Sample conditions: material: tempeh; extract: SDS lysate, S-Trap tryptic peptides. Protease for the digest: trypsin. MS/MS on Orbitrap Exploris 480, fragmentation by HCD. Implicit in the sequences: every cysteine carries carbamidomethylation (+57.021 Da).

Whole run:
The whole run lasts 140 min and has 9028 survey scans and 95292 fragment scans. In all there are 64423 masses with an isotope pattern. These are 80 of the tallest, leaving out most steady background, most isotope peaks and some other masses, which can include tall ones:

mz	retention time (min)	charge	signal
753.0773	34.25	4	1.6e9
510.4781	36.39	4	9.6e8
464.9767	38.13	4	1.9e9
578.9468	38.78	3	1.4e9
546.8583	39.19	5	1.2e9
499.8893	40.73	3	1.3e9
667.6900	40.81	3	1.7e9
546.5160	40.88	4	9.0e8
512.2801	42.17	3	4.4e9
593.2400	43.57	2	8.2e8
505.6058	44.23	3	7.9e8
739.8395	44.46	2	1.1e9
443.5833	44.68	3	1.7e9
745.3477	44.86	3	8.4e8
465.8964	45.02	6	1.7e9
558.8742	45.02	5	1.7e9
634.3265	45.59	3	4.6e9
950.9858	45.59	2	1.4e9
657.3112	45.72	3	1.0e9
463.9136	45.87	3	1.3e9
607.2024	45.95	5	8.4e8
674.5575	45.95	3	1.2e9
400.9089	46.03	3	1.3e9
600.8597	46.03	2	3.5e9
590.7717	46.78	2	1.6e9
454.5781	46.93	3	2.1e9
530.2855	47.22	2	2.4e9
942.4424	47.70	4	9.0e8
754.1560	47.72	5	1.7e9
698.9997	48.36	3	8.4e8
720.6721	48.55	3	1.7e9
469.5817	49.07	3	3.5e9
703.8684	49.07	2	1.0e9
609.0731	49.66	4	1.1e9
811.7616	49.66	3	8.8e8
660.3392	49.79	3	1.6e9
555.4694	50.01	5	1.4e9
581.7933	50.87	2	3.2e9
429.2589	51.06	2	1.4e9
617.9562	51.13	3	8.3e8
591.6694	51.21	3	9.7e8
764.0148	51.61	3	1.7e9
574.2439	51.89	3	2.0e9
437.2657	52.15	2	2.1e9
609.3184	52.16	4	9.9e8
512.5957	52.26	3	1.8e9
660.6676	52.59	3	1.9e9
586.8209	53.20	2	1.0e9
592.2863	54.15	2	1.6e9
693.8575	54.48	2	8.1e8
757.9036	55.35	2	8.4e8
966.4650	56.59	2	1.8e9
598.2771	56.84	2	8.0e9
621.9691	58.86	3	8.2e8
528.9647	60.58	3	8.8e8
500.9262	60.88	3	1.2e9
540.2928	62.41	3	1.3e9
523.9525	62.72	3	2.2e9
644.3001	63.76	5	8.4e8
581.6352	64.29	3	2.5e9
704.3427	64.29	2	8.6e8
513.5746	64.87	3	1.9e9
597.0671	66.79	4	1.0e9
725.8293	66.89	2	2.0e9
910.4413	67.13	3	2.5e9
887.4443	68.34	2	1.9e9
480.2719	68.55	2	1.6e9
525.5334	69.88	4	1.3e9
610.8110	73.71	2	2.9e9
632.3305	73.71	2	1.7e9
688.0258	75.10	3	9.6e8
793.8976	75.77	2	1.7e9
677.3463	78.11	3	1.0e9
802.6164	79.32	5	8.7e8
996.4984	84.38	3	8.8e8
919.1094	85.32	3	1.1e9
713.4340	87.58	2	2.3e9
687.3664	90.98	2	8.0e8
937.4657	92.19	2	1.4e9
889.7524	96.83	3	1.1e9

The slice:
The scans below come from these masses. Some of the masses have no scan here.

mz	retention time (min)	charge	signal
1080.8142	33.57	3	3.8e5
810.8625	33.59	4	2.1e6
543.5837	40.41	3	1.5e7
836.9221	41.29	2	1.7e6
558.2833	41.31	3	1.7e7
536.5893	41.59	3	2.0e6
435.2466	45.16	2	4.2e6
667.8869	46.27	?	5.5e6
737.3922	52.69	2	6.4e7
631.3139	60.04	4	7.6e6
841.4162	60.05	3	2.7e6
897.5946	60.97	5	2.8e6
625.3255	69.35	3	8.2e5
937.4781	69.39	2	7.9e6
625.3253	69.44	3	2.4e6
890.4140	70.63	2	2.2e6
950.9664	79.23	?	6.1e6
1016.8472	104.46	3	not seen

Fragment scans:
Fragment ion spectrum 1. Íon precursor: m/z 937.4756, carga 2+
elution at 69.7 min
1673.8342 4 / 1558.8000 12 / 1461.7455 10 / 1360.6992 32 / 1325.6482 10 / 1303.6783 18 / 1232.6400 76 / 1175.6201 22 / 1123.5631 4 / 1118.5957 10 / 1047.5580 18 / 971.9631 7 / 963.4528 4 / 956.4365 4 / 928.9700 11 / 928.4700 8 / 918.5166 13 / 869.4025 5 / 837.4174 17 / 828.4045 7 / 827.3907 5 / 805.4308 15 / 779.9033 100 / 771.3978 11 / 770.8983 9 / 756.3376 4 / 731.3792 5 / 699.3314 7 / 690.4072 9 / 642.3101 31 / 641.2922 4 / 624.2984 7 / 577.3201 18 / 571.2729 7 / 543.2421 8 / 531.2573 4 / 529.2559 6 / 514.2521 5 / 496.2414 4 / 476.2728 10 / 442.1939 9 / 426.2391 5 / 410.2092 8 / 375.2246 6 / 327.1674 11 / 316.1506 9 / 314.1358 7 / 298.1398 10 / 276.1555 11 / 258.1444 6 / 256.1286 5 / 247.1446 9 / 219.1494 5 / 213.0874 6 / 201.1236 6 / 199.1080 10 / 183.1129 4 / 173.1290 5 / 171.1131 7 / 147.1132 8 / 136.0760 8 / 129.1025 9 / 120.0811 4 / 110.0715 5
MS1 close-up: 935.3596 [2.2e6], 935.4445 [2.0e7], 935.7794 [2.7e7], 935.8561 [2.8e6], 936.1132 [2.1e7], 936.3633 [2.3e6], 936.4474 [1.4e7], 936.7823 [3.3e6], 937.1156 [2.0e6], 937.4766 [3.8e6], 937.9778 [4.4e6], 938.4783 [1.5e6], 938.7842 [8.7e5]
Rank 1: VTDPTGAGGAEIDITTVEK 0.99
Ions assigned:
1673.8342 4 (y17+) / 1558.8000 12 (y16+) / 1461.7455 10 (y15+) / 1360.6992 32 (y14+) / 1325.6482 10 (unknown) / 1303.6783 18 (y13+) / 1232.6400 76 (y12+) / 1175.6201 22 (y11+) / 1123.5631 4 (unknown) / 1118.5957 10 (y10+) / 1047.5580 18 (y9+) / 971.9631 7 (unknown) / 963.4528 4 (unknown) / 956.4365 4 (b11+) / 928.9700 11 (precursor-NH3++) / 928.4700 8 (precursor-H2O++) / 918.5166 13 (y8+) / 869.4025 5 (unknown) / 837.4174 17 (y17++) / 828.4045 7 (y17-H2O++) / 827.3907 5 (b10+) / 805.4308 15 (y7+) / 779.9033 100 (y16++) / 771.3978 11 (y16-H2O++ 13C) / 770.8983 9 (y16-H2O++) / 756.3376 4 (unknown) / 731.3792 5 (y15++) / 699.3314 7 (b8+) / 690.4072 9 (y6+) / 642.3101 31 (b7+) / 641.2922 4 (unknown) / 624.2984 7 (b7-H2O+) / 577.3201 18 (y5+) / 571.2729 7 (b6+) / 543.2421 8 (unknown) / 531.2573 4 (unknown) / 529.2559 6 (unknown) / 514.2521 5 (b5+) / 496.2414 4 (b5-H2O+) / 476.2728 10 (y4+) / 442.1939 9 (unknown) / 426.2391 5 (unknown) / 410.2092 8 (unknown) / 375.2246 6 (y3+) / 327.1674 11 (internal PTGA) / 316.1506 9 (b3+) / 314.1358 7 (internal TDP) / 298.1398 10 (b3-H2O+) / 276.1555 11 (y2+) / 258.1444 6 (y2-H2O+) / 256.1286 5 (internal PTG) / 247.1446 9 (unknown) / 219.1494 5 (unknown) / 213.0874 6 (internal DP) / 201.1236 6 (b2+) / 199.1080 10 (internal PT) / 183.1129 4 (b2-H2O+) / 173.1290 5 (a2+) / 171.1131 7 (internal PT-CO) / 147.1132 8 (y1+) / 136.0760 8 (unknown) / 129.1025 9 (y1-H2O+) / 120.0811 4 (unknown) / 110.0715 5 (unknown)

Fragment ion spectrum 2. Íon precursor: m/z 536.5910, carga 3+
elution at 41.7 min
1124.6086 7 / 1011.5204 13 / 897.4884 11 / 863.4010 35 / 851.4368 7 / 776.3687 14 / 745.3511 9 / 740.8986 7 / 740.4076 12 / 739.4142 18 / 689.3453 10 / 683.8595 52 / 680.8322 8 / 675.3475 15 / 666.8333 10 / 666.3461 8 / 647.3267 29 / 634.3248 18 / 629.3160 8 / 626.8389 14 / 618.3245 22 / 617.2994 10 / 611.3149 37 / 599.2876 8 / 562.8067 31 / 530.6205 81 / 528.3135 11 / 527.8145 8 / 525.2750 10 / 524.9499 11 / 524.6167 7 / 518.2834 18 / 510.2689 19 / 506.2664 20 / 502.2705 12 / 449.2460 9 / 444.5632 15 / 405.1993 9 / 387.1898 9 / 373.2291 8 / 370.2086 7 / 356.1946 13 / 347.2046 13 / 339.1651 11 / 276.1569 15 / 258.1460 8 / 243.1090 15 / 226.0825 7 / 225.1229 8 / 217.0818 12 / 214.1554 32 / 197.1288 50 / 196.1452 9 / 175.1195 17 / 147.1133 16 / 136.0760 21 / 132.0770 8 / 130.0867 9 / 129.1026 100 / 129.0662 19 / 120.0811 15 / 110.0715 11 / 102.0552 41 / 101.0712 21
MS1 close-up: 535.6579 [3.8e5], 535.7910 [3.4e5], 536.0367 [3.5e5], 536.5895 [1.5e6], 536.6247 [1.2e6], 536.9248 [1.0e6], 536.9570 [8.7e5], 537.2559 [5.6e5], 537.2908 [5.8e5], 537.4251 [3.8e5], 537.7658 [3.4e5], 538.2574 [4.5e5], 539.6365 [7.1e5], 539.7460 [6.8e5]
Rank 1: none found
A peptide near this m/z would explain some peaks: QINQLNSAKTYATR, 3+, precursor 536.62. Ions: 175.1195 = y1+, 347.2046 = y3+, 356.1946 = b3+, 510.2689 = y4+, 611.3149 = y5+, 739.4142 = y6+, 1011.5204 = y9+, 1124.6086 = y10+

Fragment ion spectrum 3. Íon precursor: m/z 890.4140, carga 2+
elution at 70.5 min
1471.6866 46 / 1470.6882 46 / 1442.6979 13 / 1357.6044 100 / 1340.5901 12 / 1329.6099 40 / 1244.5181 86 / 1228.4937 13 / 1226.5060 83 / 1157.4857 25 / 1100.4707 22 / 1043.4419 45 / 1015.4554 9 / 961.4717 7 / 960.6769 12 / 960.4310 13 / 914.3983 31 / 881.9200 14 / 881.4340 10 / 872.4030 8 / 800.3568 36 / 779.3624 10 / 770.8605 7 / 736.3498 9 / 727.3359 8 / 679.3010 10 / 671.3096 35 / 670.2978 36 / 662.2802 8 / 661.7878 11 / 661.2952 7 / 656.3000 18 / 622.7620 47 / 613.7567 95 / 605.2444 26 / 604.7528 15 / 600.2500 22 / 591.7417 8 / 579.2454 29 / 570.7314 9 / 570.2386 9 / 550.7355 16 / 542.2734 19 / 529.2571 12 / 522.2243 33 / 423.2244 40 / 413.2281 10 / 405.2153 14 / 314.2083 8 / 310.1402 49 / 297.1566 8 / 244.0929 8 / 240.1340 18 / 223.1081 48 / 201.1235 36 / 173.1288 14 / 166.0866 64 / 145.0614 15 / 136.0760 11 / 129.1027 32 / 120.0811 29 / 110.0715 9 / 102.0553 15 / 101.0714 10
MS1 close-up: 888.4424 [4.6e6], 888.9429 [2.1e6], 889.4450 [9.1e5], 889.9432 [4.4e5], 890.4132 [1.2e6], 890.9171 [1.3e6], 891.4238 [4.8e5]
Rank 1: RQQEEENEGGSILSGF 0.99
Ions assigned:
1471.6866 46 (b13+ 13C) / 1470.6882 46 (b13+) / 1442.6979 13 (a13+) / 1357.6044 100 (b12+) / 1340.5901 12 (unknown) / 1329.6099 40 (a12+) / 1244.5181 86 (b11+) / 1228.4937 13 (unknown) / 1226.5060 83 (b11-H2O+) / 1157.4857 25 (b10+) / 1100.4707 22 (b9+) / 1043.4419 45 (b8+) / 1015.4554 9 (unknown) / 961.4717 7 (unknown) / 960.6769 12 (unknown) / 960.4310 13 (unknown) / 914.3983 31 (b7+) / 881.9200 14 (unknown) / 881.4340 10 (unknown) / 872.4030 8 (unknown) / 800.3568 36 (b6+) / 779.3624 10 (b14++) / 770.8605 7 (unknown) / 736.3498 9 (unknown) / 727.3359 8 (b13-NH3++) / 679.3010 10 (b12++) / 671.3096 35 (b5+) / 670.2978 36 (b12-H2O++) / 662.2802 8 (unknown) / 661.7878 11 (unknown) / 661.2952 7 (unknown) / 656.3000 18 (unknown) / 622.7620 47 (b11++) / 613.7567 95 (b11-H2O++) / 605.2444 26 (unknown) / 604.7528 15 (unknown) / 600.2500 22 (unknown) / 591.7417 8 (unknown) / 579.2454 29 (b10++) / 570.7314 9 (b10-NH3++) / 570.2386 9 (b10-H2O++) / 550.7355 16 (b9++) / 542.2734 19 (b4+) / 529.2571 12 (unknown) / 522.2243 33 (b8++) / 423.2244 40 (y4+) / 413.2281 10 (b3+) / 405.2153 14 (y4-H2O+) / 314.2083 8 (internal SIL) / 310.1402 49 (y3+) / 297.1566 8 (unknown) / 244.0929 8 (internal EN) / 240.1340 18 (unknown) / 223.1081 48 (y2+) / 201.1235 36 (internal SI) / 173.1288 14 (internal SI-CO) / 166.0866 64 (y1+) / 145.0614 15 (internal GS) / 136.0760 11 (unknown) / 129.1027 32 (unknown) / 120.0811 29 (F immonium) / 110.0715 9 (unknown) / 102.0553 15 (E immonium) / 101.0714 10 (Q immonium)

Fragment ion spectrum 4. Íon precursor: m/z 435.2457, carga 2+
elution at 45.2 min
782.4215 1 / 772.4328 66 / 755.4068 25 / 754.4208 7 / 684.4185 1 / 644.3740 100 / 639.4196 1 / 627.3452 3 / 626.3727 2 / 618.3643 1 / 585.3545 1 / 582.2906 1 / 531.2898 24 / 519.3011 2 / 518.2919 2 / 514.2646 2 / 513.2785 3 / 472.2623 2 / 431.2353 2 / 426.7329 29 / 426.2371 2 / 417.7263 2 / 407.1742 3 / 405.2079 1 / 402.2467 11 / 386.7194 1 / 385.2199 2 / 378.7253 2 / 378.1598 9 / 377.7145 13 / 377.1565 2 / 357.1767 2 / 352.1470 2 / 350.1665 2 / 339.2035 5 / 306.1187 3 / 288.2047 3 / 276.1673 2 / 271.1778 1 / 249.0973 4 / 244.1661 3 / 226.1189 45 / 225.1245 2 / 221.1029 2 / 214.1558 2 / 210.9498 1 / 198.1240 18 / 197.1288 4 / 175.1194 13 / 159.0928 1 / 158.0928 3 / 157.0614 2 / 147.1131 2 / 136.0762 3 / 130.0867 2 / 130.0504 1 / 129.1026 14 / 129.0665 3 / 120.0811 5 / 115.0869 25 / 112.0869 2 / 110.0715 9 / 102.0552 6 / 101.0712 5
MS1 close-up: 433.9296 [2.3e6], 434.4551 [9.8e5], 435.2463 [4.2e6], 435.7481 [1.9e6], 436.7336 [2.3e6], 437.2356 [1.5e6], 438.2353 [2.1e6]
Rank 1: PQLENLR 0.99
Ions assigned:
782.4215 1 (unknown) / 772.4328 66 (y6+) / 755.4068 25 (y6-NH3+) / 754.4208 7 (y6-H2O+) / 684.4185 1 (unknown) / 644.3740 100 (y5+) / 639.4196 1 (unknown) / 627.3452 3 (y5-NH3+) / 626.3727 2 (unknown) / 618.3643 1 (unknown) / 585.3545 1 (unknown) / 582.2906 1 (b5+) / 531.2898 24 (y4+) / 519.3011 2 (unknown) / 518.2919 2 (unknown) / 514.2646 2 (y4-NH3+) / 513.2785 3 (y4-H2O+) / 472.2623 2 (unknown) / 431.2353 2 (unknown) / 426.7329 29 (precursor-NH3++) / 426.2371 2 (precursor-H2O++) / 417.7263 2 (unknown) / 407.1742 3 (unknown) / 405.2079 1 (unknown) / 402.2467 11 (y3+) / 386.7194 1 (y6++) / 385.2199 2 (y3-NH3+) / 378.7253 2 (unknown) / 378.1598 9 (unknown) / 377.7145 13 (y6-H2O++) / 377.1565 2 (unknown) / 357.1767 2 (internal LEN) / 352.1470 2 (unknown) / 350.1665 2 (unknown) / 339.2035 5 (b3+) / 306.1187 3 (unknown) / 288.2047 3 (y2+) / 276.1673 2 (unknown) / 271.1778 1 (y2-NH3+) / 249.0973 4 (unknown) / 244.1661 3 (unknown) / 226.1189 45 (b2+) / 225.1245 2 (unknown) / 221.1029 2 (unknown) / 214.1558 2 (unknown) / 210.9498 1 (unknown) / 198.1240 18 (a2+) / 197.1288 4 (unknown) / 175.1194 13 (y1+) / 159.0928 1 (unknown) / 158.0928 3 (y1-NH3+) / 157.0614 2 (unknown) / 147.1131 2 (unknown) / 136.0762 3 (unknown) / 130.0867 2 (unknown) / 130.0504 1 (unknown) / 129.1026 14 (unknown) / 129.0665 3 (unknown) / 120.0811 5 (unknown) / 115.0869 25 (unknown) / 112.0869 2 (R-NH3 immonium) / 110.0715 9 (unknown) / 102.0552 6 (E immonium) / 101.0712 5 (Q immonium)

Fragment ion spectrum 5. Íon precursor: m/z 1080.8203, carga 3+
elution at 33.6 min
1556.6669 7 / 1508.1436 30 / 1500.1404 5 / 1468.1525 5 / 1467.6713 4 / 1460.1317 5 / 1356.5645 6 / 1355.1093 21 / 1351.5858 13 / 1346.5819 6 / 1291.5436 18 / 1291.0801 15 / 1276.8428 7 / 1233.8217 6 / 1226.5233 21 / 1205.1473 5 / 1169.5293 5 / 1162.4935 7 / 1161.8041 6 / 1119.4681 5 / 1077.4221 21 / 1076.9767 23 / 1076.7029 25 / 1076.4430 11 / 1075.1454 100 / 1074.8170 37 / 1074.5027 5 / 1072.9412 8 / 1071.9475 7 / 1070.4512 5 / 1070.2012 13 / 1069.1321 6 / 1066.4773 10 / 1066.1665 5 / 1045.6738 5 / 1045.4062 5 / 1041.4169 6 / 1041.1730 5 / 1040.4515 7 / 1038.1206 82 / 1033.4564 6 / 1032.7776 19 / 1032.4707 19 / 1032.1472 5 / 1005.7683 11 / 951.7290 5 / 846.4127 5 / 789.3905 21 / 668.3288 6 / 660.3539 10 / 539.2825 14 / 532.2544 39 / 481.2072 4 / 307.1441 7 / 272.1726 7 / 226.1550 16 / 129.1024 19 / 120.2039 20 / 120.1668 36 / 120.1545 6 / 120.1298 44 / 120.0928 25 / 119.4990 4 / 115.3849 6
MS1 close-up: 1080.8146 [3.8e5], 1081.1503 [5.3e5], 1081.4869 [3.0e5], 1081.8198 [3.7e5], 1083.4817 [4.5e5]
Rank 1: KPPTDEQQQRPQEEEEEEEDEKPQCK 0.90
Ions assigned:
1556.6669 7 (y25++) / 1508.1436 30 (y24++) / 1500.1404 5 (unknown) / 1468.1525 5 (unknown) / 1467.6713 4 (b24++) / 1460.1317 5 (unknown) / 1356.5645 6 (unknown) / 1355.1093 21 (b22++) / 1351.5858 13 (y21++) / 1346.5819 6 (b22-NH3++) / 1291.5436 18 (y10+) / 1291.0801 15 (unknown) / 1276.8428 7 (unknown) / 1233.8217 6 (unknown) / 1226.5233 21 (b20++) / 1205.1473 5 (unknown) / 1169.5293 5 (unknown) / 1162.4935 7 (y9+) / 1161.8041 6 (unknown) / 1119.4681 5 (unknown) / 1077.4221 21 (unknown) / 1076.9767 23 (unknown) / 1076.7029 25 (unknown) / 1076.4430 11 (unknown) / 1075.1454 100 (precursor-NH3+++) / 1074.8170 37 (precursor-H2O+++) / 1074.5027 5 (unknown) / 1072.9412 8 (unknown) / 1071.9475 7 (unknown) / 1070.4512 5 (unknown) / 1070.2012 13 (unknown) / 1069.1321 6 (unknown) / 1066.4773 10 (unknown) / 1066.1665 5 (unknown) / 1045.6738 5 (unknown) / 1045.4062 5 (unknown) / 1041.4169 6 (unknown) / 1041.1730 5 (unknown) / 1040.4515 7 (unknown) / 1038.1206 82 (y25+++) / 1033.4564 6 (y8+) / 1032.7776 19 (unknown) / 1032.4707 19 (unknown) / 1032.1472 5 (unknown) / 1005.7683 11 (y24+++) / 951.7290 5 (unknown) / 846.4127 5 (b14++) / 789.3905 21 (y6+) / 668.3288 6 (b6+) / 660.3539 10 (y5+) / 539.2825 14 (b5+) / 532.2544 39 (y4+) / 481.2072 4 (unknown) / 307.1441 7 (y2+) / 272.1726 7 (unknown) / 226.1550 16 (b2+) / 129.1024 19 (y1-H2O+) / 120.2039 20 (unknown) / 120.1668 36 (unknown) / 120.1545 6 (unknown) / 120.1298 44 (unknown) / 120.0928 25 (unknown) / 119.4990 4 (unknown) / 115.3849 6 (unknown)

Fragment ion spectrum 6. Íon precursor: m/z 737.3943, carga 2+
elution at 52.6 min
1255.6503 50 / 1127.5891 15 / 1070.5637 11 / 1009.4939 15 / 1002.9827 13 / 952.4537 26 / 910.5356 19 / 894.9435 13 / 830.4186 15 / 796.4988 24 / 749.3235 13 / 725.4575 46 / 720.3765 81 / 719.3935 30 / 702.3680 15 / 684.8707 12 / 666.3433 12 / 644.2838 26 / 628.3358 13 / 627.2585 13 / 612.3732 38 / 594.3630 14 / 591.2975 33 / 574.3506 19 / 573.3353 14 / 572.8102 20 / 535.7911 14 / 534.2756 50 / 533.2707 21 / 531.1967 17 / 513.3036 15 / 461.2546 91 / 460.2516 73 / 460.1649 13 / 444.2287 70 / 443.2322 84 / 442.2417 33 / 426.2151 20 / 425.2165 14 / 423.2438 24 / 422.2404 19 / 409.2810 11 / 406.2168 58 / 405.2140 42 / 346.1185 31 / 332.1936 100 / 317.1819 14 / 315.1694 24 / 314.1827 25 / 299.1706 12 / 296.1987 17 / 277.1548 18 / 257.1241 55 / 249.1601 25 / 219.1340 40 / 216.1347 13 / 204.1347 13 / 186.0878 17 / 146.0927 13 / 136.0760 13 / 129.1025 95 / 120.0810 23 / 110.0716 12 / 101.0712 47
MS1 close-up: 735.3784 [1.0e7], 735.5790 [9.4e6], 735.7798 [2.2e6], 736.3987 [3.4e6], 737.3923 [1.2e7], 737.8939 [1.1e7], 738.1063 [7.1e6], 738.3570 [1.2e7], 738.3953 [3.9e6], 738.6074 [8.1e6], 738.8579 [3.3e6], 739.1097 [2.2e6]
Rank 1: TSKPVVIANCGQLS 0.99
Ions assigned:
1255.6503 50 (b12+) / 1127.5891 15 (b11+) / 1070.5637 11 (b10+) / 1009.4939 15 (unknown) / 1002.9827 13 (unknown) / 952.4537 26 (unknown) / 910.5356 19 (b9+) / 894.9435 13 (unknown) / 830.4186 15 (unknown) / 796.4988 24 (b8+) / 749.3235 13 (y7+) / 725.4575 46 (b7+) / 720.3765 81 (unknown) / 719.3935 30 (unknown) / 702.3680 15 (unknown) / 684.8707 12 (b13++) / 666.3433 12 (unknown) / 644.2838 26 (unknown) / 628.3358 13 (b12++) / 627.2585 13 (unknown) / 612.3732 38 (b6+) / 594.3630 14 (b6-H2O+) / 591.2975 33 (unknown) / 574.3506 19 (unknown) / 573.3353 14 (unknown) / 572.8102 20 (unknown) / 535.7911 14 (b10++) / 534.2756 50 (unknown) / 533.2707 21 (unknown) / 531.1967 17 (unknown) / 513.3036 15 (b5+) / 461.2546 91 (unknown) / 460.2516 73 (unknown) / 460.1649 13 (unknown) / 444.2287 70 (unknown) / 443.2322 84 (unknown) / 442.2417 33 (unknown) / 426.2151 20 (unknown) / 425.2165 14 (unknown) / 423.2438 24 (unknown) / 422.2404 19 (unknown) / 409.2810 11 (unknown) / 406.2168 58 (unknown) / 405.2140 42 (unknown) / 346.1185 31 (unknown) / 332.1936 100 (unknown) / 317.1819 14 (b3+) / 315.1694 24 (unknown) / 314.1827 25 (unknown) / 299.1706 12 (b3-H2O+) / 296.1987 17 (unknown) / 277.1548 18 (unknown) / 257.1241 55 (unknown) / 249.1601 25 (unknown) / 219.1340 40 (y2+) / 216.1347 13 (unknown) / 204.1347 13 (unknown) / 186.0878 17 (unknown) / 146.0927 13 (unknown) / 136.0760 13 (unknown) / 129.1025 95 (unknown) / 120.0810 23 (unknown) / 110.0716 12 (unknown) / 101.0712 47 (Q immonium)

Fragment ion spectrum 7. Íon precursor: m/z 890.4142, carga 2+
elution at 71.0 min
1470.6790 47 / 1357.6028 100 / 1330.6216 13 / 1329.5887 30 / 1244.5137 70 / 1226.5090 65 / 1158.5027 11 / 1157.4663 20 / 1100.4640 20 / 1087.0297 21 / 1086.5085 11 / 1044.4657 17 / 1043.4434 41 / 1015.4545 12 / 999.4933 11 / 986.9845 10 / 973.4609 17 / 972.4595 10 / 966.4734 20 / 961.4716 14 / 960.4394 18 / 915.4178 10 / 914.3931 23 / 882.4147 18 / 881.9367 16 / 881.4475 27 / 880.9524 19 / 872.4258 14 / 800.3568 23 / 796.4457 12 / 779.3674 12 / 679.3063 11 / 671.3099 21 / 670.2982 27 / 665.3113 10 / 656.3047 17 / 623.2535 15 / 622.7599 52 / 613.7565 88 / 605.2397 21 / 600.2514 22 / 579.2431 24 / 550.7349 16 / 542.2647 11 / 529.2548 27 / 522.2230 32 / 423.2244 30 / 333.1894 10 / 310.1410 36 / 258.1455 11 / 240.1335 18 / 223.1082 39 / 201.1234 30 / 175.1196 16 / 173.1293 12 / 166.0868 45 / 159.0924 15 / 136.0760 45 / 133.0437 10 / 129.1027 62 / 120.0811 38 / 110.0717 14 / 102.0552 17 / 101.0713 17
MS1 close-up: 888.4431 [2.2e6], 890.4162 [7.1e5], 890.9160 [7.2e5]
Same precursor as scan 3 and at about the same time. The peaks in common include scan 3's b12+, b12++, b13+, b14++, y1+, y2+, y3+ and y4+.
Rank 1: RQQEEENEGGSILSGF 0.99
Ions assigned:
1470.6790 47 (b13+) / 1357.6028 100 (b12+) / 1330.6216 13 (unknown) / 1329.5887 30 (unknown) / 1244.5137 70 (b11+) / 1226.5090 65 (b11-H2O+) / 1158.5027 11 (unknown) / 1157.4663 20 (b10+) / 1100.4640 20 (b9+) / 1087.0297 21 (unknown) / 1086.5085 11 (unknown) / 1044.4657 17 (unknown) / 1043.4434 41 (b8+) / 1015.4545 12 (unknown) / 999.4933 11 (unknown) / 986.9845 10 (unknown) / 973.4609 17 (unknown) / 972.4595 10 (unknown) / 966.4734 20 (unknown) / 961.4716 14 (unknown) / 960.4394 18 (unknown) / 915.4178 10 (unknown) / 914.3931 23 (b7+) / 882.4147 18 (unknown) / 881.9367 16 (unknown) / 881.4475 27 (unknown) / 880.9524 19 (unknown) / 872.4258 14 (unknown) / 800.3568 23 (b6+) / 796.4457 12 (unknown) / 779.3674 12 (b14++) / 679.3063 11 (b12++) / 671.3099 21 (b5+) / 670.2982 27 (b12-H2O++) / 665.3113 10 (unknown) / 656.3047 17 (unknown) / 623.2535 15 (unknown) / 622.7599 52 (b11++) / 613.7565 88 (b11-H2O++) / 605.2397 21 (unknown) / 600.2514 22 (unknown) / 579.2431 24 (b10++) / 550.7349 16 (b9++) / 542.2647 11 (b4+) / 529.2548 27 (unknown) / 522.2230 32 (b8++) / 423.2244 30 (y4+) / 333.1894 10 (unknown) / 310.1410 36 (y3+) / 258.1455 11 (internal GSI) / 240.1335 18 (internal GSI-H2O) / 223.1082 39 (y2+) / 201.1234 30 (internal SI) / 175.1196 16 (unknown) / 173.1293 12 (internal SI-CO) / 166.0868 45 (y1+) / 159.0924 15 (unknown) / 136.0760 45 (unknown) / 133.0437 10 (unknown) / 129.1027 62 (unknown) / 120.0811 38 (F immonium) / 110.0717 14 (unknown) / 102.0552 17 (E immonium) / 101.0713 17 (Q immonium)

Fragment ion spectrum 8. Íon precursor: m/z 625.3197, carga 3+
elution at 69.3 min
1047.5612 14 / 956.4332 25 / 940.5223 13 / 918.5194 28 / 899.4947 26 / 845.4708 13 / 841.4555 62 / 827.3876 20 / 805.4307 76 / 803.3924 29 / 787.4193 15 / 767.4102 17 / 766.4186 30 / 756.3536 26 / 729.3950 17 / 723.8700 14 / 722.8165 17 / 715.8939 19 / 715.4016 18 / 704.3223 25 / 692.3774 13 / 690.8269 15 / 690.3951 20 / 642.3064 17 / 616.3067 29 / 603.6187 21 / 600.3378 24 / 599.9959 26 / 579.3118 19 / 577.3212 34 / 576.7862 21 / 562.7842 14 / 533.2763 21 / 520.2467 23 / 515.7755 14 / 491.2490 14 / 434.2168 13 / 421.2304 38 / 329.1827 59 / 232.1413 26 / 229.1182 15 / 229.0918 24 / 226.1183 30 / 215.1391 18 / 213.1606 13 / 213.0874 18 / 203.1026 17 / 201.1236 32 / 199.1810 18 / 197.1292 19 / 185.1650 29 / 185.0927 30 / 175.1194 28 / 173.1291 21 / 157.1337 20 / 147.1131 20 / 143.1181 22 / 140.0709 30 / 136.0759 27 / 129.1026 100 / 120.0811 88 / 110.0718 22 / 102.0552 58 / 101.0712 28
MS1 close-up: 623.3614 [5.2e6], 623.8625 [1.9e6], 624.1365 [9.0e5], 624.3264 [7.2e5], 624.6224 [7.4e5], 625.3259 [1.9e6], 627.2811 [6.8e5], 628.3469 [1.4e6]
The same neutral mass as scan 1, in a different charge state and at about the same time. Recurring here: that scan's b10+, b11+, y1+, y5+, y6+, y7+, y8+ and y9+.
Rank 1: VTDPTGAGGAEIDITTVEK 0.99
Ions assigned:
1047.5612 14 (y9+) / 956.4332 25 (b11+) / 940.5223 13 (unknown) / 918.5194 28 (y8+) / 899.4947 26 (unknown) / 845.4708 13 (unknown) / 841.4555 62 (unknown) / 827.3876 20 (b10+) / 805.4307 76 (y7+) / 803.3924 29 (unknown) / 787.4193 15 (y7-H2O+) / 767.4102 17 (unknown) / 766.4186 30 (unknown) / 756.3536 26 (b9+) / 729.3950 17 (unknown) / 723.8700 14 (unknown) / 722.8165 17 (unknown) / 715.8939 19 (unknown) / 715.4016 18 (unknown) / 704.3223 25 (unknown) / 692.3774 13 (unknown) / 690.8269 15 (unknown) / 690.3951 20 (y6+) / 642.3064 17 (b7+) / 616.3067 29 (unknown) / 603.6187 21 (unknown) / 600.3378 24 (unknown) / 599.9959 26 (unknown) / 579.3118 19 (y11-H2O++) / 577.3212 34 (y5+) / 576.7862 21 (unknown) / 562.7842 14 (unknown) / 533.2763 21 (unknown) / 520.2467 23 (unknown) / 515.7755 14 (y9-NH3++) / 491.2490 14 (unknown) / 434.2168 13 (unknown) / 421.2304 38 (unknown) / 329.1827 59 (unknown) / 232.1413 26 (unknown) / 229.1182 15 (unknown) / 229.0918 24 (unknown) / 226.1183 30 (unknown) / 215.1391 18 (unknown) / 213.1606 13 (unknown) / 213.0874 18 (unknown) / 203.1026 17 (unknown) / 201.1236 32 (b2+) / 199.1810 18 (unknown) / 197.1292 19 (unknown) / 185.1650 29 (unknown) / 185.0927 30 (unknown) / 175.1194 28 (unknown) / 173.1291 21 (a2+) / 157.1337 20 (unknown) / 147.1131 20 (y1+) / 143.1181 22 (unknown) / 140.0709 30 (unknown) / 136.0759 27 (unknown) / 129.1026 100 (y1-H2O+) / 120.0811 88 (unknown) / 110.0718 22 (unknown) / 102.0552 58 (E immonium) / 101.0712 28 (unknown)

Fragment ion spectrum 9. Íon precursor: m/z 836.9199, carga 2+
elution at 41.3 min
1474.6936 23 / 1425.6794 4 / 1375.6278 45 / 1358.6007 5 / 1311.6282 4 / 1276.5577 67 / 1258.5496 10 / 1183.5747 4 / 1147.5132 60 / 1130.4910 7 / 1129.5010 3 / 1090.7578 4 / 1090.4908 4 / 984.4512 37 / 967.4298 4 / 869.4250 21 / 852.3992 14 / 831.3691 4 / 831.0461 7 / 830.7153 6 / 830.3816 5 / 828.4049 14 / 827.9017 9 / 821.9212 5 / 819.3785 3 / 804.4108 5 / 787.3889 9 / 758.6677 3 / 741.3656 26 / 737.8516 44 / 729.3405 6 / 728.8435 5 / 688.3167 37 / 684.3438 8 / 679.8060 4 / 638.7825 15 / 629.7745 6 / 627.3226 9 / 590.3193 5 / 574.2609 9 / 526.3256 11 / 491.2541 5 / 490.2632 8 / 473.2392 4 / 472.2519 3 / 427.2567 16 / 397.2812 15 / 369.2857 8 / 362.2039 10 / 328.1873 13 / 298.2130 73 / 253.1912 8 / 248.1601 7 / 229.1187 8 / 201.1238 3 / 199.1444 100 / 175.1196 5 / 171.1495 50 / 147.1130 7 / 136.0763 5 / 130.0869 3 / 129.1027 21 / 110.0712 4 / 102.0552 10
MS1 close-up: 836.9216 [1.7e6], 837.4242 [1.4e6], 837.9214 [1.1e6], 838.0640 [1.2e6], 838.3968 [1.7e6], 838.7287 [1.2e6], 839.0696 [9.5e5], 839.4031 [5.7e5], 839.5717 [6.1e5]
Rank 1: VVVVEYDQGGHQNTK 0.99
Ions assigned:
1474.6936 23 (y13+) / 1425.6794 4 (b13+) / 1375.6278 45 (y12+) / 1358.6007 5 (y12-NH3+) / 1311.6282 4 (b12+) / 1276.5577 67 (y11+) / 1258.5496 10 (y11-H2O+) / 1183.5747 4 (b11+) / 1147.5132 60 (y10+) / 1130.4910 7 (y10-NH3+) / 1129.5010 3 (y10-H2O+) / 1090.7578 4 (unknown) / 1090.4908 4 (unknown) / 984.4512 37 (y9+) / 967.4298 4 (y9-NH3+) / 869.4250 21 (y8+) / 852.3992 14 (y8-NH3+) / 831.3691 4 (unknown) / 831.0461 7 (unknown) / 830.7153 6 (unknown) / 830.3816 5 (unknown) / 828.4049 14 (precursor-NH3++) / 827.9017 9 (unknown) / 821.9212 5 (unknown) / 819.3785 3 (unknown) / 804.4108 5 (b7+) / 787.3889 9 (y14++) / 758.6677 3 (unknown) / 741.3656 26 (y7+) / 737.8516 44 (y13++) / 729.3405 6 (y13-NH3++) / 728.8435 5 (y13-H2O++) / 688.3167 37 (y12++) / 684.3438 8 (y6+) / 679.8060 4 (y12-NH3++) / 638.7825 15 (y11++) / 629.7745 6 (y11-H2O++) / 627.3226 9 (y5+) / 590.3193 5 (unknown) / 574.2609 9 (y10++) / 526.3256 11 (b5+) / 491.2541 5 (internal VVEY) / 490.2632 8 (y4+) / 473.2392 4 (y4-NH3+) / 472.2519 3 (y4-H2O+) / 427.2567 16 (internal VVVE) / 397.2812 15 (b4+) / 369.2857 8 (a4+) / 362.2039 10 (y3+) / 328.1873 13 (internal VVE) / 298.2130 73 (b3+) / 253.1912 8 (unknown) / 248.1601 7 (y2+) / 229.1187 8 (internal VE) / 201.1238 3 (internal VE-CO) / 199.1444 100 (b2+) / 175.1196 5 (unknown) / 171.1495 50 (a2+) / 147.1130 7 (y1+) / 136.0763 5 (Y immonium) / 130.0869 3 (y1-NH3+) / 129.1027 21 (y1-H2O+) / 110.0712 4 (H immonium) / 102.0552 10 (E immonium)

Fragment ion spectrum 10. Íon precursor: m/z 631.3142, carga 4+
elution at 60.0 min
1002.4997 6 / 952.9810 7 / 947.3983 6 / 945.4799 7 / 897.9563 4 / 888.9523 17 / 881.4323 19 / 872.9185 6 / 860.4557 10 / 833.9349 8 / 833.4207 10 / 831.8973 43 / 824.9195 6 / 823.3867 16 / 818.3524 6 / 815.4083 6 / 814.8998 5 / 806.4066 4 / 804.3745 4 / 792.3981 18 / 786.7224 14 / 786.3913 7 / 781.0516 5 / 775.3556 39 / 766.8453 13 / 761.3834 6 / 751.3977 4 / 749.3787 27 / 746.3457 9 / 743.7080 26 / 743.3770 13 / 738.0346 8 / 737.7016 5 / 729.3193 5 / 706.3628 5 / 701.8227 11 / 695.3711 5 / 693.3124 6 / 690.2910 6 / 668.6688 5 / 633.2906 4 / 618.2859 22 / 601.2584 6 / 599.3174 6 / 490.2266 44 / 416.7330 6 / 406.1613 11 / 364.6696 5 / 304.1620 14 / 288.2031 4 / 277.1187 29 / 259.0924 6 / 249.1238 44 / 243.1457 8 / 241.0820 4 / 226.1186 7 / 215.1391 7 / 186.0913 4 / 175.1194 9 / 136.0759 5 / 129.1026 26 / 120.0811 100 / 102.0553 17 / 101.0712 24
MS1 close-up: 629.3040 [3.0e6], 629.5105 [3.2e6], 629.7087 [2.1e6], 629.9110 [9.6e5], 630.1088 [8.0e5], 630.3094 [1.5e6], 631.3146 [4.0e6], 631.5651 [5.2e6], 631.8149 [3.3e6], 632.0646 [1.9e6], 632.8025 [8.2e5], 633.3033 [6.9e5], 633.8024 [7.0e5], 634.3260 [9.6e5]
Rank 1: FEEINKVLFGREEGQQQGEER 0.99
Ions assigned:
1002.4997 6 (y17++) / 952.9810 7 (b16++) / 947.3983 6 (unknown) / 945.4799 7 (y16++) / 897.9563 4 (unknown) / 888.9523 17 (b15++) / 881.4323 19 (y15++) / 872.9185 6 (y15-NH3++) / 860.4557 10 (b7+) / 833.9349 8 (unknown) / 833.4207 10 (unknown) / 831.8973 43 (y14++) / 824.9195 6 (b14++) / 823.3867 16 (y14-NH3++) / 818.3524 6 (unknown) / 815.4083 6 (unknown) / 814.8998 5 (unknown) / 806.4066 4 (unknown) / 804.3745 4 (unknown) / 792.3981 18 (y20+++) / 786.7224 14 (unknown) / 786.3913 7 (unknown) / 781.0516 5 (unknown) / 775.3556 39 (y13++) / 766.8453 13 (y13-NH3++) / 761.3834 6 (b6+) / 751.3977 4 (unknown) / 749.3787 27 (y19+++) / 746.3457 9 (y6+) / 743.7080 26 (unknown) / 743.3770 13 (b6-H2O+) / 738.0346 8 (unknown) / 737.7016 5 (unknown) / 729.3193 5 (y6-NH3+) / 706.3628 5 (y18+++) / 701.8227 11 (y12++) / 695.3711 5 (unknown) / 693.3124 6 (y12-NH3++) / 690.2910 6 (unknown) / 668.6688 5 (y17+++) / 633.2906 4 (b5+) / 618.2859 22 (y5+) / 601.2584 6 (y5-NH3+) / 599.3174 6 (unknown) / 490.2266 44 (y4+) / 416.7330 6 (unknown) / 406.1613 11 (b3+) / 364.6696 5 (y6-H2O++) / 304.1620 14 (y2+) / 288.2031 4 (unknown) / 277.1187 29 (b2+) / 259.0924 6 (internal EE) / 249.1238 44 (a2+) / 243.1457 8 (internal NK) / 241.0820 4 (internal EE-H2O) / 226.1186 7 (unknown) / 215.1391 7 (unknown) / 186.0913 4 (unknown) / 175.1194 9 (y1+) / 136.0759 5 (unknown) / 129.1026 26 (unknown) / 120.0811 100 (F immonium) / 102.0553 17 (E immonium) / 101.0712 24 (Q immonium)

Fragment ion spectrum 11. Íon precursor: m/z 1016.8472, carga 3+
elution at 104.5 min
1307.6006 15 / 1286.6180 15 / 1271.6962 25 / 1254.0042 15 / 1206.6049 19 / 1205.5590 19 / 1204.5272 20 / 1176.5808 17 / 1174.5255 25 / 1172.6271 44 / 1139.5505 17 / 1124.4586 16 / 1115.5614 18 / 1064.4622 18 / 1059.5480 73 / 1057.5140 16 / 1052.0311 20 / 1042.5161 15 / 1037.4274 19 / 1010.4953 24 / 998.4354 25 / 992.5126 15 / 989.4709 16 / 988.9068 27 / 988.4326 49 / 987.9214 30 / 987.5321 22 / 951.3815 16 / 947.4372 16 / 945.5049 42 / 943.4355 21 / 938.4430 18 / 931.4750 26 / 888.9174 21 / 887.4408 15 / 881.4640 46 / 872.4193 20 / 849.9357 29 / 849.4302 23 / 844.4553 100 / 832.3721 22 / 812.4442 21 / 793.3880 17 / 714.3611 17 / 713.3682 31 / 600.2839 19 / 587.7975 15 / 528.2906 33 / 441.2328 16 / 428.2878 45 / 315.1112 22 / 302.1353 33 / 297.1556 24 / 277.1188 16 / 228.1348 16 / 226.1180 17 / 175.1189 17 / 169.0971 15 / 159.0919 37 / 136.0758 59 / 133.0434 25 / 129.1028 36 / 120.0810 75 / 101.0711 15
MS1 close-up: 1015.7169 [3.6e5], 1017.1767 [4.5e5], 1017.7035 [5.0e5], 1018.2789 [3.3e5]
Rank 1: FEEDLDAMLPKCDVIVINTPLTEQTR picked at isotope +1 0.90
Ions assigned:
1307.6006 15 (unknown) / 1286.6180 15 (unknown) / 1271.6962 25 (y11+) / 1254.0042 15 (unknown) / 1206.6049 19 (unknown) / 1205.5590 19 (unknown) / 1204.5272 20 (unknown) / 1176.5808 17 (unknown) / 1174.5255 25 (unknown) / 1172.6271 44 (y10+) / 1139.5505 17 (unknown) / 1124.4586 16 (unknown) / 1115.5614 18 (unknown) / 1064.4622 18 (b9+) / 1059.5480 73 (y9+) / 1057.5140 16 (unknown) / 1052.0311 20 (unknown) / 1042.5161 15 (y9-NH3+) / 1037.4274 19 (unknown) / 1010.4953 24 (precursor-H2O+++) / 998.4354 25 (unknown) / 992.5126 15 (unknown) / 989.4709 16 (unknown) / 988.9068 27 (unknown) / 988.4326 49 (unknown) / 987.9214 30 (unknown) / 987.5321 22 (unknown) / 951.3815 16 (b8+) / 947.4372 16 (unknown) / 945.5049 42 (y8+) / 943.4355 21 (unknown) / 938.4430 18 (b16++) / 931.4750 26 (unknown) / 888.9174 21 (b15++) / 887.4408 15 (unknown) / 881.4640 46 (unknown) / 872.4193 20 (unknown) / 849.9357 29 (unknown) / 849.4302 23 (unknown) / 844.4553 100 (y7+) / 832.3721 22 (b14++) / 812.4442 21 (unknown) / 793.3880 17 (unknown) / 714.3611 17 (unknown) / 713.3682 31 (internal PKCDVI) / 600.2839 19 (internal PKCDV) / 587.7975 15 (unknown) / 528.2906 33 (unknown) / 441.2328 16 (internal PLTE) / 428.2878 45 (unknown) / 315.1112 22 (unknown) / 302.1353 33 (unknown) / 297.1556 24 (unknown) / 277.1188 16 (b2+) / 228.1348 16 (unknown) / 226.1180 17 (unknown) / 175.1189 17 (y1+) / 169.0971 15 (unknown) / 159.0919 37 (unknown) / 136.0758 59 (unknown) / 133.0434 25 (C(cam) immonium) / 129.1028 36 (unknown) / 120.0810 75 (F immonium) / 101.0711 15 (Q immonium)

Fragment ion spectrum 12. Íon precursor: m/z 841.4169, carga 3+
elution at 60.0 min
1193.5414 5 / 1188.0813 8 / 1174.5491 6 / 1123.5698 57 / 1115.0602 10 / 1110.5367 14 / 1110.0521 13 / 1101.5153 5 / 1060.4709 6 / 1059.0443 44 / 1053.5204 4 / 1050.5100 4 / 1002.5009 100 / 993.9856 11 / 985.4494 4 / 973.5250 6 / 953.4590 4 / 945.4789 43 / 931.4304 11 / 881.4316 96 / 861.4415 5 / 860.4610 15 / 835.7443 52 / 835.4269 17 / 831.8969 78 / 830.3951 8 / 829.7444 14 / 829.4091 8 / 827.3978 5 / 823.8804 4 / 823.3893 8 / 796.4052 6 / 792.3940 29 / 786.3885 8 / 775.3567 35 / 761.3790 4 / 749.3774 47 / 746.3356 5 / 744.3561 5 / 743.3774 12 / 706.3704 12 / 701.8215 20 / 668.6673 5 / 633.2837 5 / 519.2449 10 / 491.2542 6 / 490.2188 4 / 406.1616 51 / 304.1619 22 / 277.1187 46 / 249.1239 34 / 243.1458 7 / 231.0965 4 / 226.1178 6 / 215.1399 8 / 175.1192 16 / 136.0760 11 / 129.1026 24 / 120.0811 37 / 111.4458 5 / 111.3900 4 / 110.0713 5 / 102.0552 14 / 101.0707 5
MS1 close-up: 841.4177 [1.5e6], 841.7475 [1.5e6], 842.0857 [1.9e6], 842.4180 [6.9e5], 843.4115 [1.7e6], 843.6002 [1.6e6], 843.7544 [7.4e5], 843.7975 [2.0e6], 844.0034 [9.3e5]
The same neutral mass as scan 10, at another charge and at about the same time. Recurring here: that scan's y12++, y13++, y14++, y15++, y16++, y17++, y19+++ and y20+++.
Rank 1: FEEINKVLFGREEGQQQGEER 0.99
Ions assigned:
1193.5414 5 (unknown) / 1188.0813 8 (y20++) / 1174.5491 6 (b20++) / 1123.5698 57 (y19++) / 1115.0602 10 (y19-NH3++) / 1110.5367 14 (unknown) / 1110.0521 13 (b19++) / 1101.5153 5 (b19-NH3++) / 1060.4709 6 (y9+) / 1059.0443 44 (y18++) / 1053.5204 4 (unknown) / 1050.5100 4 (y18-NH3++) / 1002.5009 100 (y17++) / 993.9856 11 (y17-NH3++) / 985.4494 4 (unknown) / 973.5250 6 (b8+) / 953.4590 4 (unknown) / 945.4789 43 (y16++) / 931.4304 11 (y8+) / 881.4316 96 (y15++) / 861.4415 5 (unknown) / 860.4610 15 (b7+) / 835.7443 52 (precursor-NH3+++) / 835.4269 17 (precursor-H2O+++) / 831.8969 78 (y14++) / 830.3951 8 (unknown) / 829.7444 14 (unknown) / 829.4091 8 (unknown) / 827.3978 5 (unknown) / 823.8804 4 (unknown) / 823.3893 8 (y14-NH3++) / 796.4052 6 (b13++) / 792.3940 29 (y20+++) / 786.3885 8 (unknown) / 775.3567 35 (y13++) / 761.3790 4 (b6+) / 749.3774 47 (y19+++) / 746.3356 5 (y6+) / 744.3561 5 (b6-NH3+) / 743.3774 12 (b6-H2O+) / 706.3704 12 (unknown) / 701.8215 20 (y12++) / 668.6673 5 (unknown) / 633.2837 5 (b5+) / 519.2449 10 (b4+) / 491.2542 6 (a4+) / 490.2188 4 (y4+) / 406.1616 51 (b3+) / 304.1619 22 (y2+) / 277.1187 46 (b2+) / 249.1239 34 (a2+) / 243.1458 7 (internal NK) / 231.0965 4 (unknown) / 226.1178 6 (unknown) / 215.1399 8 (unknown) / 175.1192 16 (y1+) / 136.0760 11 (unknown) / 129.1026 24 (unknown) / 120.0811 37 (F immonium) / 111.4458 5 (unknown) / 111.3900 4 (unknown) / 110.0713 5 (unknown) / 102.0552 14 (E immonium) / 101.0707 5 (Q immonium)

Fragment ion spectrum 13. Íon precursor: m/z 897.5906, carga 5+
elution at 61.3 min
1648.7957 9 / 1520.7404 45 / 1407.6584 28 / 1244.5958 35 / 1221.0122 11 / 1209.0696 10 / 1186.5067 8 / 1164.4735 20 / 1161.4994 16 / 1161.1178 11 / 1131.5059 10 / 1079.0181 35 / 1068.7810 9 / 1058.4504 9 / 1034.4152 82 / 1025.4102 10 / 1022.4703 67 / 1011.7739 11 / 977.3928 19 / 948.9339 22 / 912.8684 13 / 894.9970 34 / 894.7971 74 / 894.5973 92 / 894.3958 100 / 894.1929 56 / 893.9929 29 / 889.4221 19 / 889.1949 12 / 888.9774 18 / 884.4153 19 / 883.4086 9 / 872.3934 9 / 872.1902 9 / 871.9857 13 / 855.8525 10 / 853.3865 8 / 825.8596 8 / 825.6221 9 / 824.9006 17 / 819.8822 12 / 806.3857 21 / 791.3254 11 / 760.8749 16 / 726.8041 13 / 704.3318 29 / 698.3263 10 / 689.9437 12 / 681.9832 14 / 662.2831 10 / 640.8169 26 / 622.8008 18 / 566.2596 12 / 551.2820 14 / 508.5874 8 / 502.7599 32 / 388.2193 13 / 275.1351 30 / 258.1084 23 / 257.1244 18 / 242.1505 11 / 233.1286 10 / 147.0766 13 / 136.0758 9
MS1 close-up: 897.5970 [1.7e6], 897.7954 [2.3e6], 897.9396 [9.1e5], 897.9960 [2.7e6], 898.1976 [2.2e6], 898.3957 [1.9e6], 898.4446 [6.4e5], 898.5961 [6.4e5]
Rank 1: EREEEQQEQHEEQDENPYIFEEDKDFETRVETEGGR 0.90
Ions assigned:
1648.7957 9 (unknown) / 1520.7404 45 (unknown) / 1407.6584 28 (unknown) / 1244.5958 35 (unknown) / 1221.0122 11 (b19++) / 1209.0696 10 (y20++) / 1186.5067 8 (b9+) / 1164.4735 20 (b18++) / 1161.4994 16 (unknown) / 1161.1178 11 (unknown) / 1131.5059 10 (unknown) / 1079.0181 35 (y18++) / 1068.7810 9 (b25+++) / 1058.4504 9 (b8+) / 1034.4152 82 (b16++) / 1025.4102 10 (b16-H2O++) / 1022.4703 67 (y17++) / 1011.7739 11 (unknown) / 977.3928 19 (b15++) / 948.9339 22 (y16++) / 912.8684 13 (b14++) / 894.9970 34 (unknown) / 894.7971 74 (precursor-NH3^5 13C3) / 894.5973 92 (precursor-NH3^5 13C2) / 894.3958 100 (precursor-NH3^5 13C) / 894.1929 56 (precursor-NH3^5) / 893.9929 29 (precursor-H2O^5) / 889.4221 19 (unknown) / 889.1949 12 (unknown) / 888.9774 18 (unknown) / 884.4153 19 (y15++) / 883.4086 9 (unknown) / 872.3934 9 (unknown) / 872.1902 9 (unknown) / 871.9857 13 (unknown) / 855.8525 10 (unknown) / 853.3865 8 (unknown) / 825.8596 8 (unknown) / 825.6221 9 (unknown) / 824.9006 17 (unknown) / 819.8822 12 (y14++) / 806.3857 21 (y20+++) / 791.3254 11 (b12++) / 760.8749 16 (unknown) / 726.8041 13 (b11++) / 704.3318 29 (unknown) / 698.3263 10 (y12++) / 689.9437 12 (b16+++) / 681.9832 14 (y17+++) / 662.2831 10 (b10++) / 640.8169 26 (y11++) / 622.8008 18 (unknown) / 566.2596 12 (unknown) / 551.2820 14 (unknown) / 508.5874 8 (y13+++) / 502.7599 32 (y9++) / 388.2193 13 (unknown) / 275.1351 30 (unknown) / 258.1084 23 (internal EQ) / 257.1244 18 (internal QQ) / 242.1505 11 (unknown) / 233.1286 10 (unknown) / 147.0766 13 (unknown) / 136.0758 9 (Y immonium)

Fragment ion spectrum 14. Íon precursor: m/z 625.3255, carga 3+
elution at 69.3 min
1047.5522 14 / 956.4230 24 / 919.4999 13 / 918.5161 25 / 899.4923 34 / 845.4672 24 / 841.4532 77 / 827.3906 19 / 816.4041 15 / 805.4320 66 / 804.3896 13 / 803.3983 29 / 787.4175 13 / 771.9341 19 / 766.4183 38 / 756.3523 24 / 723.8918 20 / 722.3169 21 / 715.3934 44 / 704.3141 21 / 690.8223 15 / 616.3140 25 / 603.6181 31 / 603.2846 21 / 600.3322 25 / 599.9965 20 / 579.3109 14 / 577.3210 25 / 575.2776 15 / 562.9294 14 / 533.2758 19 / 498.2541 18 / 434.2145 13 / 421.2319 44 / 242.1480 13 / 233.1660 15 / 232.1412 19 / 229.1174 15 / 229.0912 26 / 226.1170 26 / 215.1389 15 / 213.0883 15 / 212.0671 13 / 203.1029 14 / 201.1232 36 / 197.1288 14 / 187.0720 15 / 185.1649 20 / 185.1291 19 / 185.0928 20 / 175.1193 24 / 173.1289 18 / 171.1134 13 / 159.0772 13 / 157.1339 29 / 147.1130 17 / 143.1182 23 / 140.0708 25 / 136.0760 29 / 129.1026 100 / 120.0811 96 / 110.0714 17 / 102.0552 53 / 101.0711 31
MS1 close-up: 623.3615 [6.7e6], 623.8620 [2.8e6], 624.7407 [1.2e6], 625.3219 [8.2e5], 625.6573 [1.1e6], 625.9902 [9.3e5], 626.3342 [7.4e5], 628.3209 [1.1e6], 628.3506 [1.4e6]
Same precursor as scan 8 and at about the same time. Shared peaks include scan 8's b2+, b9+, b10+, y1+, y5+, y7+, y8+ and y9+.
Rank 1: VTDPTGAGGAEIDITTVEK 0.90
Ions assigned:
1047.5522 14 (y9+) / 956.4230 24 (unknown) / 919.4999 13 (unknown) / 918.5161 25 (y8+) / 899.4923 34 (unknown) / 845.4672 24 (unknown) / 841.4532 77 (unknown) / 827.3906 19 (b10+) / 816.4041 15 (unknown) / 805.4320 66 (y7+) / 804.3896 13 (unknown) / 803.3983 29 (unknown) / 787.4175 13 (y7-H2O+) / 771.9341 19 (unknown) / 766.4183 38 (unknown) / 756.3523 24 (b9+) / 723.8918 20 (unknown) / 722.3169 21 (unknown) / 715.3934 44 (unknown) / 704.3141 21 (unknown) / 690.8223 15 (unknown) / 616.3140 25 (unknown) / 603.6181 31 (unknown) / 603.2846 21 (unknown) / 600.3322 25 (unknown) / 599.9965 20 (unknown) / 579.3109 14 (y11-H2O++) / 577.3210 25 (y5+) / 575.2776 15 (unknown) / 562.9294 14 (unknown) / 533.2758 19 (unknown) / 498.2541 18 (unknown) / 434.2145 13 (unknown) / 421.2319 44 (unknown) / 242.1480 13 (unknown) / 233.1660 15 (unknown) / 232.1412 19 (unknown) / 229.1174 15 (unknown) / 229.0912 26 (unknown) / 226.1170 26 (unknown) / 215.1389 15 (unknown) / 213.0883 15 (unknown) / 212.0671 13 (unknown) / 203.1029 14 (unknown) / 201.1232 36 (b2+) / 197.1288 14 (unknown) / 187.0720 15 (unknown) / 185.1649 20 (unknown) / 185.1291 19 (unknown) / 185.0928 20 (unknown) / 175.1193 24 (unknown) / 173.1289 18 (a2+) / 171.1134 13 (unknown) / 159.0772 13 (unknown) / 157.1339 29 (unknown) / 147.1130 17 (y1+) / 143.1182 23 (unknown) / 140.0708 25 (unknown) / 136.0760 29 (unknown) / 129.1026 100 (y1-H2O+) / 120.0811 96 (unknown) / 110.0714 17 (unknown) / 102.0552 53 (E immonium) / 101.0711 31 (unknown)

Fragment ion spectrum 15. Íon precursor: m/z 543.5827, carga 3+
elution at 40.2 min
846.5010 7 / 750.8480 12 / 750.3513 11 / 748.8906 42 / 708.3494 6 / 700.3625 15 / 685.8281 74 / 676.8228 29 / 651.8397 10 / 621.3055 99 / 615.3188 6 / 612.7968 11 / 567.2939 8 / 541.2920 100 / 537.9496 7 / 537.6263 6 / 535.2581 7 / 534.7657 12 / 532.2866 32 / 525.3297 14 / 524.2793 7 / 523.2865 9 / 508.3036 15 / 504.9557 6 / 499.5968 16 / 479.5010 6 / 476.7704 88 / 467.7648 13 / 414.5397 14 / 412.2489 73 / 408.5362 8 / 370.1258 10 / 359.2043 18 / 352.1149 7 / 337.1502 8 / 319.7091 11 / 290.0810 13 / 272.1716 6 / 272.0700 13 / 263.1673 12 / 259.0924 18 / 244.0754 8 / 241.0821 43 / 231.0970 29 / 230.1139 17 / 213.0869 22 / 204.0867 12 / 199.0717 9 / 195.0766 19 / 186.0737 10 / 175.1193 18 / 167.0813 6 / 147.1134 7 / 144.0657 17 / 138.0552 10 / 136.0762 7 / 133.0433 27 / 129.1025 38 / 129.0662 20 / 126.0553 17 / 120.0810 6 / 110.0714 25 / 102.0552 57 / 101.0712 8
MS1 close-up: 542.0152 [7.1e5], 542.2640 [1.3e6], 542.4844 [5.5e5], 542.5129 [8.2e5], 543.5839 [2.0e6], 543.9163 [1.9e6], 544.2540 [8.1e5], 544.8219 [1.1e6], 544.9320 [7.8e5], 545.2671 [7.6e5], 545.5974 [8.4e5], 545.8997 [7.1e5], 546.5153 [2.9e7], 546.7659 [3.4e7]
Rank 1: EEEEARREQE(-18.01)WR 0.10; or EEEE(-18.01)ARREQEWR 0.10; or EEEEARRE(-18.01)QEWR 0.10
Too few site-determining ions to place the modification firmly.
Ions assigned for the leading candidate:
846.5010 7 (unknown) / 750.8480 12 (y11++ 13C) / 750.3513 11 (y11++) / 748.8906 42 (unknown) / 708.3494 6 (unknown) / 700.3625 15 (unknown) / 685.8281 74 (y10++) / 676.8228 29 (y10-H2O++) / 651.8397 10 (unknown) / 621.3055 99 (y9++) / 615.3188 6 (unknown) / 612.7968 11 (y9-NH3++) / 567.2939 8 (unknown) / 541.2920 100 (unknown) / 537.9496 7 (unknown) / 537.6263 6 (unknown) / 535.2581 7 (unknown) / 534.7657 12 (unknown) / 532.2866 32 (unknown) / 525.3297 14 (unknown) / 524.2793 7 (unknown) / 523.2865 9 (unknown) / 508.3036 15 (unknown) / 504.9557 6 (unknown) / 499.5968 16 (unknown) / 479.5010 6 (unknown) / 476.7704 88 (unknown) / 467.7648 13 (unknown) / 414.5397 14 (y9+++) / 412.2489 73 (unknown) / 408.5362 8 (unknown) / 370.1258 10 (b3-H2O+) / 359.2043 18 (unknown) / 352.1149 7 (unknown) / 337.1502 8 (unknown) / 319.7091 11 (unknown) / 290.0810 13 (unknown) / 272.1716 6 (unknown) / 272.0700 13 (unknown) / 263.1673 12 (unknown) / 259.0924 18 (b2+) / 244.0754 8 (unknown) / 241.0821 43 (b2-H2O+) / 231.0970 29 (a2+) / 230.1139 17 (unknown) / 213.0869 22 (unknown) / 204.0867 12 (unknown) / 199.0717 9 (unknown) / 195.0766 19 (unknown) / 186.0737 10 (unknown) / 175.1193 18 (y1+) / 167.0813 6 (unknown) / 147.1134 7 (unknown) / 144.0657 17 (unknown) / 138.0552 10 (unknown) / 136.0762 7 (unknown) / 133.0433 27 (unknown) / 129.1025 38 (unknown) / 129.0662 20 (unknown) / 126.0553 17 (unknown) / 120.0810 6 (unknown) / 110.0714 25 (unknown) / 102.0552 57 (a1+) / 101.0712 8 (Q immonium)

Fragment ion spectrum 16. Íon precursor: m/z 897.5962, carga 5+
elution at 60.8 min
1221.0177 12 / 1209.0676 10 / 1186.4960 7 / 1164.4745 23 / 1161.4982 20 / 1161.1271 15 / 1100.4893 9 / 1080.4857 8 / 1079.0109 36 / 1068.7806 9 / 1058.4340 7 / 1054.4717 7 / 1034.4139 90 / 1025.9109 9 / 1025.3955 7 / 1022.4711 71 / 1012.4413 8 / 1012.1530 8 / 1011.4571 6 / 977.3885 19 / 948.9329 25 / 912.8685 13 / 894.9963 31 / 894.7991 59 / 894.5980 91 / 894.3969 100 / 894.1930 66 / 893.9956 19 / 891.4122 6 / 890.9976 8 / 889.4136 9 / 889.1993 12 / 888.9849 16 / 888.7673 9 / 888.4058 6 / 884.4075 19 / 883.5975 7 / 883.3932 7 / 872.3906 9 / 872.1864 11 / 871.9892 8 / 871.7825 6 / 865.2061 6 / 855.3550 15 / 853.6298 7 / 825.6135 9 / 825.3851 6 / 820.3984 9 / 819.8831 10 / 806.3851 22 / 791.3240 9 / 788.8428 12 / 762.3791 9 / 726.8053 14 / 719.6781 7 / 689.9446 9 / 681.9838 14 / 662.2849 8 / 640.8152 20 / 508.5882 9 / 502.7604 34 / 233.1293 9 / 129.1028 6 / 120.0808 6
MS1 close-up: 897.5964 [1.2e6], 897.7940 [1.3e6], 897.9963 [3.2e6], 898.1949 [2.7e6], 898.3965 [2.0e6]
The same precursor as scan 13 and at about the same time. Shared peaks include scan 13's y14++, y15++, y16++, y17++, y17+++, y18++, y20++ and y20+++.
Rank 1: EREEEQQEQHEEQDENPYIFEEDKDFETRVETEGGR 0.90
Ions assigned:
1221.0177 12 (b19++) / 1209.0676 10 (y20++) / 1186.4960 7 (b9+) / 1164.4745 23 (b18++) / 1161.4982 20 (unknown) / 1161.1271 15 (unknown) / 1100.4893 9 (unknown) / 1080.4857 8 (unknown) / 1079.0109 36 (y18++) / 1068.7806 9 (b25+++) / 1058.4340 7 (b8+) / 1054.4717 7 (y26+++) / 1034.4139 90 (b16++) / 1025.9109 9 (b16-NH3++) / 1025.3955 7 (b16-H2O++) / 1022.4711 71 (y17++) / 1012.4413 8 (unknown) / 1012.1530 8 (unknown) / 1011.4571 6 (y25+++) / 977.3885 19 (b15++) / 948.9329 25 (y16++) / 912.8685 13 (b14++) / 894.9963 31 (unknown) / 894.7991 59 (precursor-NH3^5 13C3) / 894.5980 91 (precursor-NH3^5 13C2) / 894.3969 100 (precursor-NH3^5 13C) / 894.1930 66 (precursor-NH3^5) / 893.9956 19 (precursor-H2O^5) / 891.4122 6 (unknown) / 890.9976 8 (unknown) / 889.4136 9 (unknown) / 889.1993 12 (unknown) / 888.9849 16 (unknown) / 888.7673 9 (unknown) / 888.4058 6 (unknown) / 884.4075 19 (y15++) / 883.5975 7 (unknown) / 883.3932 7 (unknown) / 872.3906 9 (y35^5 13C3) / 872.1864 11 (y35^5 13C2) / 871.9892 8 (y35^5 13C) / 871.7825 6 (y35^5) / 865.2061 6 (unknown) / 855.3550 15 (b13++) / 853.6298 7 (unknown) / 825.6135 9 (unknown) / 825.3851 6 (unknown) / 820.3984 9 (unknown) / 819.8831 10 (y14++) / 806.3851 22 (y20+++) / 791.3240 9 (b12++) / 788.8428 12 (unknown) / 762.3791 9 (y13++) / 726.8053 14 (b11++) / 719.6781 7 (y18+++) / 689.9446 9 (b16+++) / 681.9838 14 (y17+++) / 662.2849 8 (b10++) / 640.8152 20 (y11++) / 508.5882 9 (y13+++) / 502.7604 34 (y9++) / 233.1293 9 (unknown) / 129.1028 6 (unknown) / 120.0808 6 (F immonium)

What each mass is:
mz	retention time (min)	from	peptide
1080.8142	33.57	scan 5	KPPTDEQQQRPQEEEEEEEDEKPQCK
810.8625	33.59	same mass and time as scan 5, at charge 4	KPPTDEQQQRPQEEEEEEEDEKPQCK
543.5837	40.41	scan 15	EEEEARREQE(-18.01)WR (only a guess)
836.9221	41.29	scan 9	VVVVEYDQGGHQNTK
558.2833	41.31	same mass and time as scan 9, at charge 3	VVVVEYDQGGHQNTK
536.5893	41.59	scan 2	no label
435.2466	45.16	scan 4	PQLENLR
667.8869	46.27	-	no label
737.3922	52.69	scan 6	TSKPVVIANCGQLS
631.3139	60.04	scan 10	FEEINKVLFGREEGQQQGEER
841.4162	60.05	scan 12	FEEINKVLFGREEGQQQGEER
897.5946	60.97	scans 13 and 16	EREEEQQEQHEEQDENPYIFEEDKDFETRVETEGGR
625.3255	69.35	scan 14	VTDPTGAGGAEIDITTVEK
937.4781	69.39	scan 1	VTDPTGAGGAEIDITTVEK
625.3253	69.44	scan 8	VTDPTGAGGAEIDITTVEK
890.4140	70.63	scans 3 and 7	RQQEEENEGGSILSGF
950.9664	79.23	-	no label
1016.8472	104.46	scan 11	FEEDLDAMLPKCDVIVINTPLTEQTR picked at isotope +1